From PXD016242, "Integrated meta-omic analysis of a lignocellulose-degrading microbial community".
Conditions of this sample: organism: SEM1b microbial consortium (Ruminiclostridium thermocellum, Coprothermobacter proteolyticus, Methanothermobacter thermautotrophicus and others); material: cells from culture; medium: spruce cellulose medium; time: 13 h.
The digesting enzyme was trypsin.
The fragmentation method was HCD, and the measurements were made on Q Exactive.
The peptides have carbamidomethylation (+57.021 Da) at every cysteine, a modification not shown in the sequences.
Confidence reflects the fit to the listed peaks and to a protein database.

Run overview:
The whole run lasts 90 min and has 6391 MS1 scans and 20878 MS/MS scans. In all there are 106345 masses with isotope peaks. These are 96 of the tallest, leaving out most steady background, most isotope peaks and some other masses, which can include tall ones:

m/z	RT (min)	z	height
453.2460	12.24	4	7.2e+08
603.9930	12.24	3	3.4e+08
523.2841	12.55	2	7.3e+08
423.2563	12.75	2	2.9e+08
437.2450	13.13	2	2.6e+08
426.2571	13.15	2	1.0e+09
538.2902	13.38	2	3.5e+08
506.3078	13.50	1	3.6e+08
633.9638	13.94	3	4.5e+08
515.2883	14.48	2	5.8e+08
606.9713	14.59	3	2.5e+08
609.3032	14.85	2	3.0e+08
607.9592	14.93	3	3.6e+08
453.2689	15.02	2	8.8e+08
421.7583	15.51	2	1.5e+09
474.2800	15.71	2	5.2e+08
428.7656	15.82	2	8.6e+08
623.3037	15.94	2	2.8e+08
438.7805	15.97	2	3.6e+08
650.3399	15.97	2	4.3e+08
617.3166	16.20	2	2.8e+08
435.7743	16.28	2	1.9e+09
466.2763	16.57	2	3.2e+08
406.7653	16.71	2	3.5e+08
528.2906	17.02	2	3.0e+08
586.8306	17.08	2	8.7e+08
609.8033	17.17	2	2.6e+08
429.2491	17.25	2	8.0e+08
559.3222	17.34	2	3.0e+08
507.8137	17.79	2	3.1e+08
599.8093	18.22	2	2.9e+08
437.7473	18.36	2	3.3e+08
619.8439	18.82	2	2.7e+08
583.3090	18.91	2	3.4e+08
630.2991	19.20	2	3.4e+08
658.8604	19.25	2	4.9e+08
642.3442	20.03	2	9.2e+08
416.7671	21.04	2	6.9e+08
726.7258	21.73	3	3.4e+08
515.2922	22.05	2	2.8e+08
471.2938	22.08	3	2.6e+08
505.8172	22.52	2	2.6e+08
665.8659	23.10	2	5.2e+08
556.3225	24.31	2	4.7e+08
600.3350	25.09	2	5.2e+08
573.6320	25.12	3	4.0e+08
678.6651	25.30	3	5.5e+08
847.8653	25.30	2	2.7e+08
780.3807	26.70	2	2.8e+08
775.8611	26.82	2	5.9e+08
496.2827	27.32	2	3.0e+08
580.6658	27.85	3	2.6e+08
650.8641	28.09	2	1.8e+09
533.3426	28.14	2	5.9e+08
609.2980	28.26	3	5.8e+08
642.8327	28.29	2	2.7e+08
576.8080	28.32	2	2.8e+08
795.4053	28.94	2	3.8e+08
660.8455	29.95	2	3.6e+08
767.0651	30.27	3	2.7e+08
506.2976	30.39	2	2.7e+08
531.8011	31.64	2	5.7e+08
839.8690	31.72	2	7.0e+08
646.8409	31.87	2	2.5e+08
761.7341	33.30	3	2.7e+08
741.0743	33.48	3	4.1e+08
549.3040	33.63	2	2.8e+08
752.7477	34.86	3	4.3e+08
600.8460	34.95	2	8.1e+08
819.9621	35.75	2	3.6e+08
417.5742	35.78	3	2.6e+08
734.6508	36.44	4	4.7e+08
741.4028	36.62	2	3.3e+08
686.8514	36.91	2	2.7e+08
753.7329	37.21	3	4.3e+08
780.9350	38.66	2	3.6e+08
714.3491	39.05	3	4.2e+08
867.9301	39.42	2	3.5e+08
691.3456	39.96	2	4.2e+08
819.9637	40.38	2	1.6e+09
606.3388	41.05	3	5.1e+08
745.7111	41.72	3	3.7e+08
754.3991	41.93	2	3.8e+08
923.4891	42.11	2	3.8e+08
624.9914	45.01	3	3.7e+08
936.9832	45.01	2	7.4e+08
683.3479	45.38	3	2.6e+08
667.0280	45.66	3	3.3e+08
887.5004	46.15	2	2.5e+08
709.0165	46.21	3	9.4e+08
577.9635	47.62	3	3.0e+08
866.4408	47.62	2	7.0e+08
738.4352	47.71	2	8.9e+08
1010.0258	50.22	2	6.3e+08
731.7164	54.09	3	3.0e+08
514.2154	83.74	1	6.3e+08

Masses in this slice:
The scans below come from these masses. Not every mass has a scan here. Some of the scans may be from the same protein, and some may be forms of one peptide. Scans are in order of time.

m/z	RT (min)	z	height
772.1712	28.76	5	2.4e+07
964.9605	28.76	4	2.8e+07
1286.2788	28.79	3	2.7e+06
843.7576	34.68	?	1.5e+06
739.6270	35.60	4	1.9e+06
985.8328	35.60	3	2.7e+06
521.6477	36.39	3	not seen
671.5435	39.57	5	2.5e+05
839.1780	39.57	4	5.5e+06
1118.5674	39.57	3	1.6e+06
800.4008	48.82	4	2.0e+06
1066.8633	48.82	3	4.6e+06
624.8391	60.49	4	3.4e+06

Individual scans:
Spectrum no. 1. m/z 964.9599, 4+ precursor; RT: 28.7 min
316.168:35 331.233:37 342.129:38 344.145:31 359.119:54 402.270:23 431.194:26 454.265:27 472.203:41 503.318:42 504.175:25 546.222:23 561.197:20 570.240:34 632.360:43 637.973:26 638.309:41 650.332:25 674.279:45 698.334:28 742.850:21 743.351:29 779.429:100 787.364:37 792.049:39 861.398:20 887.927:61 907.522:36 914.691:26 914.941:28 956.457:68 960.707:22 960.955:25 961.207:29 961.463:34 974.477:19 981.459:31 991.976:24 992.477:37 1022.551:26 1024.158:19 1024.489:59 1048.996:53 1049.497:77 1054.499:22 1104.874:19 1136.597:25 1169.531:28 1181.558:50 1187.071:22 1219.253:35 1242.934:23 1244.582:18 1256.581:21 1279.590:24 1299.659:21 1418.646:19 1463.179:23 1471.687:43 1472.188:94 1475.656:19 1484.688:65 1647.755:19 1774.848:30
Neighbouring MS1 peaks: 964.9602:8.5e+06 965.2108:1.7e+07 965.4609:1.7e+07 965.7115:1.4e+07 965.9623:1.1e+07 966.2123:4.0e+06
Annotation: 331.233 y3 +AIK; 402.270 y4 +A; 503.318 y5 +T; 632.360 y6 +E; 779.429 y7 +F; 907.522 y8 +K; 454.265 y8++; 1022.551 y9 +D; 1136.597 y10 +N; 1299.659 y11 +Y; 650.332 y11++; 1774.848 y16; 887.927 y16++; 956.457 y17++ +H; 637.973 y17+++; 991.976 y18++ +A; 1048.996 y19++ +N; 1187.071 y21++ +YI; 1244.582 y22++ +D; 1471.687 y26++; 981.459 y26+++; 1024.158 y27+++ +K; 316.168 b3 +MAI; 431.194 b4 +D; 546.222 b5 +D; 674.279 b7 +AG; 787.364 b8 +I; 1256.581 b12; 1484.688 b14 +ID; 742.850 b14++; 1647.755 b15 +Y; 1279.590 b24++; 1475.656 b27++ +YND; 1463.179 y26-NH3++; 960.707 prec-NH3++++; 342.129 PED internal; 344.145 IDD internal; 359.119 DDAG internal; 570.240 PEDID internal; 638.309 y17+++ isotope; 743.351 b14++ isotope; 960.955 prec-NH3++++ isotope; 961.207 prec-NH3++++ 2nd isotope; 961.463 prec-NH3++++ 3rd isotope; 992.477 y18++ isotope; 1024.489 y27+++ isotope; 1049.497 y19++ isotope; 1472.188 y26++ isotope
Best candidate: MAIDDAGIKPEDIDYINAHGTSTEYNDKFETAAIK
Confidence in the match: 99%

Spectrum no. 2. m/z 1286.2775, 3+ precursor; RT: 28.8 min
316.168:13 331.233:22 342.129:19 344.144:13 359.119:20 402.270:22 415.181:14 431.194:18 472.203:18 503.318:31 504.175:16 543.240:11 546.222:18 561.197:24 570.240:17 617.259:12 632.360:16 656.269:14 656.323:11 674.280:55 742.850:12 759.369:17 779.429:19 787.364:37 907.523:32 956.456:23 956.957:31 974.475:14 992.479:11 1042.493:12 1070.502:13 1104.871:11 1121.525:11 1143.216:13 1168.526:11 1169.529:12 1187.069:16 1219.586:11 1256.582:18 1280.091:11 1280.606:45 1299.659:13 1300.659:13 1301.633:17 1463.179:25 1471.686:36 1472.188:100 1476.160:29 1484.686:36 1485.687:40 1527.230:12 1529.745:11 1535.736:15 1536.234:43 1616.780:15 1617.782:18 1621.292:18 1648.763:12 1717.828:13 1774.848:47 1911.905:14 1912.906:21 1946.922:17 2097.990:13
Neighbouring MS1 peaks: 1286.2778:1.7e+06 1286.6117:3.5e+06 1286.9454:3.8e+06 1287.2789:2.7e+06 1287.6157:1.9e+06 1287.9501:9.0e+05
The same neutral mass as scan 1, at another charge and at about the same time. The peaks in common include that scan's y6, y7, y8, y11, y16, y17++, y21++ and y26++.
Annotation: 331.233 y3 +AIK; 402.270 y4 +A; 503.318 y5 +T; 632.360 y6 +E; 779.429 y7 +F; 907.523 y8 +K; 1299.659 y11 +YND; 1529.745 y13 +TE; 1616.780 y14 +S; 1717.828 y15 +T; 1774.848 y16 +G; 1911.905 y17 +H; 956.456 y17++; 1187.069 y21++; 1471.686 y26++; 1535.736 y27++ +K; 316.168 b3 +MAI; 431.194 b4 +D; 546.222 b5 +D; 617.259 b6 +A; 674.280 b7 +G; 787.364 b8 +I; 1256.582 b12; 1484.686 b14 +ID; 742.850 b14++; 1070.502 b20++; 1463.179 y26-NH3++; 1527.230 y27-NH3++; 656.269 b7-H2O; 759.369 a8; 1280.606 prec-NH3+++; 342.129 PED internal; 344.144 IDD internal; 359.119 DDAG internal; 415.181 AIDD internal; 570.240 PEDID internal; 956.957 y17++ isotope; 1300.659 y11 isotope; 1472.188 y26++ isotope; 1485.687 b14 isotope; 1536.234 y27++ isotope; 1617.782 y14 isotope; 1912.906 y17 isotope
Best candidate: MAIDDAGIKPEDIDYINAHGTSTEYNDKFETAAIK
Confidence in the match: 99%

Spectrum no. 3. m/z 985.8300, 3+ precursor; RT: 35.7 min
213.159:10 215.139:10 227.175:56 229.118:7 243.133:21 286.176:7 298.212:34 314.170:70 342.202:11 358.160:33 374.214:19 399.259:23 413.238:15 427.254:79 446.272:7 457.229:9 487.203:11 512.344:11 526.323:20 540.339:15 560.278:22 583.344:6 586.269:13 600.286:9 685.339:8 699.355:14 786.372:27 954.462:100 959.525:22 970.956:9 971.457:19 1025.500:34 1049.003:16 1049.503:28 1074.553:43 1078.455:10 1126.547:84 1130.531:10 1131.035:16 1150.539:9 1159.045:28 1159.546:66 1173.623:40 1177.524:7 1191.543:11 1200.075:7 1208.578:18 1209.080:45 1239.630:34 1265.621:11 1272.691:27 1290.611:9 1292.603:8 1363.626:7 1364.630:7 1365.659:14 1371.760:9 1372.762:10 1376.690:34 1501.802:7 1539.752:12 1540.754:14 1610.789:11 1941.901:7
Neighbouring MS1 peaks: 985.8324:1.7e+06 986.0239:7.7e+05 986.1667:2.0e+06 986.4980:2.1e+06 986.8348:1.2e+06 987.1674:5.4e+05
Annotation: 374.214 y4; 560.278 y6 +GE; 786.372 y8 +PE; 954.462 y10 +PA; 1025.500 y11 +A; 1126.547 y12 +T; 1239.630 y13 +I; 1376.690 y14 +H; 1539.752 y15 +Y; 1610.789 y16 +A; 970.956 y19++ +TND; 1049.003 y21++ +GV; 1130.531 y22++ +Y; 1159.045 y23++ +G; 1208.578 y24++ +V; 227.175 b2 +IL; 298.212 b3 +A; 427.254 b4 +E; 540.339 b5 +I; 1150.539 y23-NH3++; 1200.075 y24-NH3++; 399.259 a4; 512.344 a5; 213.159 IV internal; 215.139 IT internal; 243.133 EI internal; 286.176 ITA internal; 314.170 LAE internal; 342.202 EIV internal; 413.238 AEIV internal; 971.457 y19++ isotope; 1049.503 y21++ isotope; 1131.035 y22++ isotope; 1159.546 y23++ isotope; 1209.080 y24++ isotope; 1540.754 y15 isotope
Best candidate: ILAEIVGYGVTNDAYHITAPAPEGEGAAR
Confidence in the match: 99%

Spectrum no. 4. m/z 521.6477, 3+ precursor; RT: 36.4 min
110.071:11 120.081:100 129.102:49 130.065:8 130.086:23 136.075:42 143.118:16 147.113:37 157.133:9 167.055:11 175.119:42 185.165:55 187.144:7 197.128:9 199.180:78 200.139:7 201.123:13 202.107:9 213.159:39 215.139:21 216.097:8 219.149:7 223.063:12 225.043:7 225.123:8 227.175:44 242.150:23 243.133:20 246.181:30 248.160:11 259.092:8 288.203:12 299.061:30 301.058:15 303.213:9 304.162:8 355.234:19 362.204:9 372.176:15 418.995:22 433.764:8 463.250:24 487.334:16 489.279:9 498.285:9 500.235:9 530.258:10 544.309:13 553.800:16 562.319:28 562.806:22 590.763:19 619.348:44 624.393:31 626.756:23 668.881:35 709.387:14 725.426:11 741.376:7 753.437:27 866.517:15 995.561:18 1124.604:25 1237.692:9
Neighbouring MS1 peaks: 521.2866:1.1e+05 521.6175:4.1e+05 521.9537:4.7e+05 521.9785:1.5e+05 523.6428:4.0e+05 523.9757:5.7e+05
Annotation: 175.119 y1 +R; 303.213 y2 +K; 487.334 y4 +AL; 624.393 y5 +H; 753.437 y6 +E; 866.517 y7 +L; 433.764 y7++; 995.561 y8 +E; 498.285 y8++; 1124.604 y9 +E; 562.806 y9++; 1237.692 y10 +L; 619.348 y10++; 668.881 y11++ +V; 725.426 y12++ +L; 227.175 b2 +IL; 200.139 y3-NH3++; 489.279 y8-H2O++; 553.800 y9-H2O++; 199.180 a2; 372.176 LEE internal; 110.071 immonium H
Best candidate: ILVLEELEHALKR
Confidence in the match: 99%

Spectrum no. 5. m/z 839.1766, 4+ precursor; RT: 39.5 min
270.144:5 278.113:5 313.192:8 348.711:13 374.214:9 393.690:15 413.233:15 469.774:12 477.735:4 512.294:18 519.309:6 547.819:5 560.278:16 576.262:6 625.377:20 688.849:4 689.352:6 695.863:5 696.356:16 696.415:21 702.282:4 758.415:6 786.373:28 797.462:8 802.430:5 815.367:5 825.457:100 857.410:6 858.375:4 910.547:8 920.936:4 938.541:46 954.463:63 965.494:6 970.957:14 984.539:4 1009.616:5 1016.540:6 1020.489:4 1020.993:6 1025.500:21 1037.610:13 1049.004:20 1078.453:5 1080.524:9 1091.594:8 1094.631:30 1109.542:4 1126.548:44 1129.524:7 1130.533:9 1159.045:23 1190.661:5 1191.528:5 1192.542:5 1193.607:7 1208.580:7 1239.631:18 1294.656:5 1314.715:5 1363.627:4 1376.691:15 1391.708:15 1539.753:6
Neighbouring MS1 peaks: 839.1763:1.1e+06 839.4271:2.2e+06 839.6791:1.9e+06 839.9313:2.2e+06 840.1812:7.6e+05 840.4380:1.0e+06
Relative to scan 3, the neutral mass is about 398.21 Da heavier. The peaks in common include scan 3's y13, y14, y15, y19++, y21++, y22++, y23++ and y24++. Moved by the same mass: scan 3's b2 to 625.377 (b6 here), b3 to 696.415 (b7 here), b4 to 825.457 (b8 here), b5 to 938.541 (b9 here).
Annotation: 374.214 y4; 560.278 y6 +GE; 786.373 y8 +PE; 393.690 y8++; 857.410 y9 +A; 954.463 y10 +P; 477.735 y10++; 1025.500 y11 +A; 1126.548 y12 +T; 1239.631 y13 +I; 1376.691 y14 +H; 688.849 y14++; 1539.753 y15 +Y; 970.957 y19++; 1020.489 y20++ +V; 1049.004 y21++ +G; 1130.533 y22++ +Y; 1159.045 y23++ +G; 1208.580 y24++ +V; 512.294 b5; 625.377 b6 +L; 313.192 b6++; 696.415 b7 +A; 348.711 b7++; 825.457 b8 +E; 413.233 b8++; 938.541 b9 +I; 469.774 b9++; 1037.610 b10 +V; 519.309 b10++; 1094.631 b11 +G; 547.819 b11++; 1314.715 b13 +YG; 797.462 a8; 910.547 a9; 1009.616 a10; 270.144 TAP internal; 278.113 GYG internal; 689.352 y14++ isotope; 1020.993 y20++ isotope
Best candidate: RGANILAEIVGYGVTNDAYHITAPAPEGEGAAR
Confidence in the match: 99%

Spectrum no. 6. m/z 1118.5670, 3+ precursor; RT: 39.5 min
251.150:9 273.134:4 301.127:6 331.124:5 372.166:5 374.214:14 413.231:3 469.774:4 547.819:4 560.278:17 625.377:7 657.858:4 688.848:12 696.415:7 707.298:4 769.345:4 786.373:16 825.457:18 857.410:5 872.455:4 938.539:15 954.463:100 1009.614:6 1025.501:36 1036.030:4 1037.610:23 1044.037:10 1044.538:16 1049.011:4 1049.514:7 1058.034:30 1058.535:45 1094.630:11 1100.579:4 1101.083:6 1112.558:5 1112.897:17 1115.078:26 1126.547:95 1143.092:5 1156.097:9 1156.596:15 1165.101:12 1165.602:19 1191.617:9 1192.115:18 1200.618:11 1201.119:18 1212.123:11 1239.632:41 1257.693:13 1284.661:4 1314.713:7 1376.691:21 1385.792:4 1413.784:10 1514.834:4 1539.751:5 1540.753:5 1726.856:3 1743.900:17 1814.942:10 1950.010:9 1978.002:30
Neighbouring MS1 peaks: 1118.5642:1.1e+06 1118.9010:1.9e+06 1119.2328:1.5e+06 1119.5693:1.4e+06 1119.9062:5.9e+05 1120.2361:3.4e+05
The same neutral mass as scan 5, in a different charge state and at about the same time. Recurring here: scan 5's y10, y11, y12, y13, y14, y14++, y15 and y21++.
Annotation: 374.214 y4; 560.278 y6 +GE; 786.373 y8 +PE; 857.410 y9 +A; 954.463 y10 +P; 1025.501 y11 +A; 1126.547 y12 +T; 1239.632 y13 +I; 1376.691 y14 +H; 688.848 y14++; 1539.751 y15 +Y; 1049.011 y21++; 625.377 b6; 696.415 b7 +A; 825.457 b8 +E; 413.231 b8++; 938.539 b9 +I; 469.774 b9++; 1037.610 b10 +V; 1094.630 b11 +G; 547.819 b11++; 1257.693 b12 +Y; 1314.713 b13 +G; 657.858 b13++; 1413.784 b14 +V; 1514.834 b15 +T; 1743.900 b17 +ND; 872.455 b17++; 1814.942 b18 +A; 1978.002 b19 +Y; 1058.034 b20++ +H; 1165.101 b22++ +IT; 1200.618 b23++ +A; 1284.661 b25++ +PA; 769.345 y8-NH3; 1049.514 b20-NH3++; 1156.097 b22-H2O++; 1156.596 b22-NH3++; 1191.617 b23-H2O++; 1192.115 b23-NH3++; 1009.614 a10; 1385.792 a14; 1950.010 a19; 1112.558 prec-H2O+++; 1112.897 prec-NH3+++; 251.150 HI internal; 273.134 YH-CO internal; 301.127 YH internal; 331.124 TND internal; 372.166 AYH internal; 1058.535 b20++ isotope; 1165.602 b22++ isotope; 1201.119 b23++ isotope; 1540.753 y15 isotope
Best candidate: RGANILAEIVGYGVTNDAYHITAPAPEGEGAAR
Confidence in the match: 99%

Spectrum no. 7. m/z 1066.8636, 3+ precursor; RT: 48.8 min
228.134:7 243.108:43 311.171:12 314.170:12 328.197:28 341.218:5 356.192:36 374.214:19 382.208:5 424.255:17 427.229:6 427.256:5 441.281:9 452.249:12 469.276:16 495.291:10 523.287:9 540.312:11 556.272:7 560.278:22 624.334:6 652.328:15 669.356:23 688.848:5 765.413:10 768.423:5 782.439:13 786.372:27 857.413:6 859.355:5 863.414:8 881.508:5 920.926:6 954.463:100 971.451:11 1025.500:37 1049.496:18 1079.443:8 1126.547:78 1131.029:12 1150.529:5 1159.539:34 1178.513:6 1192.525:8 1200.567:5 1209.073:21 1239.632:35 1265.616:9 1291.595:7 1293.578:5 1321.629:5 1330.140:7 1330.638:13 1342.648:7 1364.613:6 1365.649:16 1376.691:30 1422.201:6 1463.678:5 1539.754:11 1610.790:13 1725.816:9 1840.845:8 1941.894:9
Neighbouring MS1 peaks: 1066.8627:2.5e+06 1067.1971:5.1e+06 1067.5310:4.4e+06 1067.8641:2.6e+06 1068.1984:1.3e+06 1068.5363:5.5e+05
Against scan 5, this peptide measures about 155.11 Da lighter. Recurring here: that scan's y9, y10, y11, y12, y13, y14, y14++ and y15. Moved by the same mass, divided by the ion's charge: that scan's y21++ to 971.451 (y19++ here), y24++ to 1131.029 (y22++ here).
Annotation: 374.214 y4; 560.278 y6 +GE; 786.372 y8 +PE; 857.413 y9 +A; 954.463 y10 +P; 1025.500 y11 +A; 1126.547 y12 +T; 1239.632 y13 +I; 1376.691 y14 +H; 688.848 y14++; 1539.754 y15 +Y; 1610.790 y16 +A; 1725.816 y17 +D; 863.414 y17++; 1840.845 y18 +N[+0.9840]; 920.926 y18++; 1941.894 y19 +T; 971.451 y19++; 1049.496 y21++ +GV; 1131.029 y22++ +Y; 1159.539 y23++ +G; 1209.073 y24++ +V; 1265.616 y25++ +I; 1330.140 y26++ +E; 1365.649 y27++ +A; 1422.201 y28++ +L; 243.108 b3 +GAN; 356.192 b4 +I; 469.276 b5 +L; 540.312 b6 +A; 669.356 b7 +E; 782.439 b8 +I; 881.508 b9 +V; 1150.529 y23-H2O++; 1200.567 y24-NH3++; 1321.629 y26-NH3++; 452.249 b5-NH3; 523.287 b6-NH3; 652.328 b7-NH3; 765.413 b8-NH3; 328.197 a4; 441.281 a5; 228.134 NI internal; 314.170 LAE internal; 341.218 NIL internal; 427.256 ILAE internal; 1330.638 y26++ isotope
Best candidate: GANILAEIVGYGVTN[+0.9840]DAYHITAPAPEGEGAAR
Confidence in the match: 99%

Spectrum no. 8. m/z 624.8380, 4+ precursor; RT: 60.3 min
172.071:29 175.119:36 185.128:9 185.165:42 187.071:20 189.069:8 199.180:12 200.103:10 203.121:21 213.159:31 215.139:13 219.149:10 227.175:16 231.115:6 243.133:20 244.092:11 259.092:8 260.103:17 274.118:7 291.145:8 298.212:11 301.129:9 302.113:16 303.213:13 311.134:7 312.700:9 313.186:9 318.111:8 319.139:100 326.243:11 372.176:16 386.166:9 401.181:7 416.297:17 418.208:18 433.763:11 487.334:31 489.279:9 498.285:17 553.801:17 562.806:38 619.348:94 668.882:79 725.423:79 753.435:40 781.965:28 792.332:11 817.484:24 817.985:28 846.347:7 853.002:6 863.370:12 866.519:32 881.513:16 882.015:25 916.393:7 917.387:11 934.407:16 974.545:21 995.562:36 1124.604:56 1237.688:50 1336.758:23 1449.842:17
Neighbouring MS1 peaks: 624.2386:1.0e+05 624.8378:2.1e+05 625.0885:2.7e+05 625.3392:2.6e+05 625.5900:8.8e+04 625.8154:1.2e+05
Compared with scan 4, this peptide measures about 933.40 Da heavier. The peaks in common include that scan's y8, y8++, y9, y9++, y10, y10++, y11++ and y12++.
Annotation: 175.119 y1 +R; 303.213 y2 +K; 416.297 y3 +L; 487.334 y4 +A; 312.700 y5++ +H; 753.435 y6 +E; 866.519 y7 +L; 433.763 y7++; 995.562 y8 +E; 498.285 y8++; 1124.604 y9 +E; 562.806 y9++; 1237.688 y10 +L; 619.348 y10++; 1336.758 y11 +V; 668.882 y11++; 1449.842 y12 +L; 725.423 y12++; 781.965 y13++ +I; 817.484 y14++ +A; 853.002 y15++ +A; 881.513 y16++ +G; 974.545 y18++ +GE; 172.071 b2 +NG; 319.139 b3 +F; 418.208 b4 +V; 792.332 b8; 863.370 b9 +A; 934.407 b10 +A; 489.279 y8-H2O++; 553.801 y9-H2O++; 301.129 b3-H2O; 302.113 b3-NH3; 401.181 b4-NH3; 846.347 b9-NH3; 916.393 b10-H2O; 917.387 b10-NH3; 291.145 a3; 185.128 AI internal; 185.165 LV-CO internal; 187.071 GE internal; 189.069 MG internal; 199.180 IL-CO internal; 200.103 GAA internal; 203.121 VM-CO internal; 213.159 LV internal; 215.139 LE-CO internal; 227.175 IL internal; 231.115 VM internal; 243.133 LE internal; 244.092 GEG internal; 259.092 EE internal; 298.212 AIL internal; 313.186 GAAI internal; 318.111 MGE internal; 326.243 ILV internal; 372.176 LEE internal; 817.985 y14++ isotope; 882.015 y16++ isotope
Best candidate: NGFVMGEGAAILVLEELEHALKR
Confidence in the match: 99%

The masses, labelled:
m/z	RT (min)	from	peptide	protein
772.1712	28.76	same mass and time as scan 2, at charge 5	MAIDDAGIKPEDIDYINAHGTSTEYNDKFETAAIK	3-oxoacyl-[acyl-carrier-protein] synthase 2 (A3DDY7)
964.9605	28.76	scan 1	MAIDDAGIKPEDIDYINAHGTSTEYNDKFETAAIK	3-oxoacyl-[acyl-carrier-protein] synthase 2 (A3DDY7)
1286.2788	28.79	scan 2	MAIDDAGIKPEDIDYINAHGTSTEYNDKFETAAIK	3-oxoacyl-[acyl-carrier-protein] synthase 2 (A3DDY7)
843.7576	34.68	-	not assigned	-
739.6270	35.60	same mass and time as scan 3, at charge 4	ILAEIVGYGVTNDAYHITAPAPEGEGAAR	3-oxoacyl-[acyl-carrier-protein] synthase 2 (A3DDY7)
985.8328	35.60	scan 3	ILAEIVGYGVTNDAYHITAPAPEGEGAAR	3-oxoacyl-[acyl-carrier-protein] synthase 2 (A3DDY7)
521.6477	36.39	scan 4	ILVLEELEHALKR	3-oxoacyl-[acyl-carrier-protein] synthase 2 (A3DDY7)
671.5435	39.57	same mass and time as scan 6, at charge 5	RGANILAEIVGYGVTNDAYHITAPAPEGEGAAR	3-oxoacyl-[acyl-carrier-protein] synthase 2 (A3DDY7)
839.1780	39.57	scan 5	RGANILAEIVGYGVTNDAYHITAPAPEGEGAAR	3-oxoacyl-[acyl-carrier-protein] synthase 2 (A3DDY7)
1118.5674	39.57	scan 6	RGANILAEIVGYGVTNDAYHITAPAPEGEGAAR	3-oxoacyl-[acyl-carrier-protein] synthase 2 (A3DDY7)
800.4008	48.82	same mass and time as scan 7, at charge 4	GANILAEIVGYGVTN[+0.9840]DAYHITAPAPEGEGAAR	3-oxoacyl-[acyl-carrier-protein] synthase 2 (A3DDY7)
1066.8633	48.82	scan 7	GANILAEIVGYGVTN[+0.9840]DAYHITAPAPEGEGAAR	3-oxoacyl-[acyl-carrier-protein] synthase 2 (A3DDY7)
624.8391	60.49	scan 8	NGFVMGEGAAILVLEELEHALKR	3-oxoacyl-[acyl-carrier-protein] synthase 2 (A3DDY7)

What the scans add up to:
- Scans 1, 2, 3, 4, 5, 6, 7 and 8: 6 peptides of 3-oxoacyl-[acyl-carrier-protein] synthase 2 (Cthe_0932, A3DDY7, Acetivibrio thermocellus). These scans cover residues 226-280 and 284-318 of its 411 residues.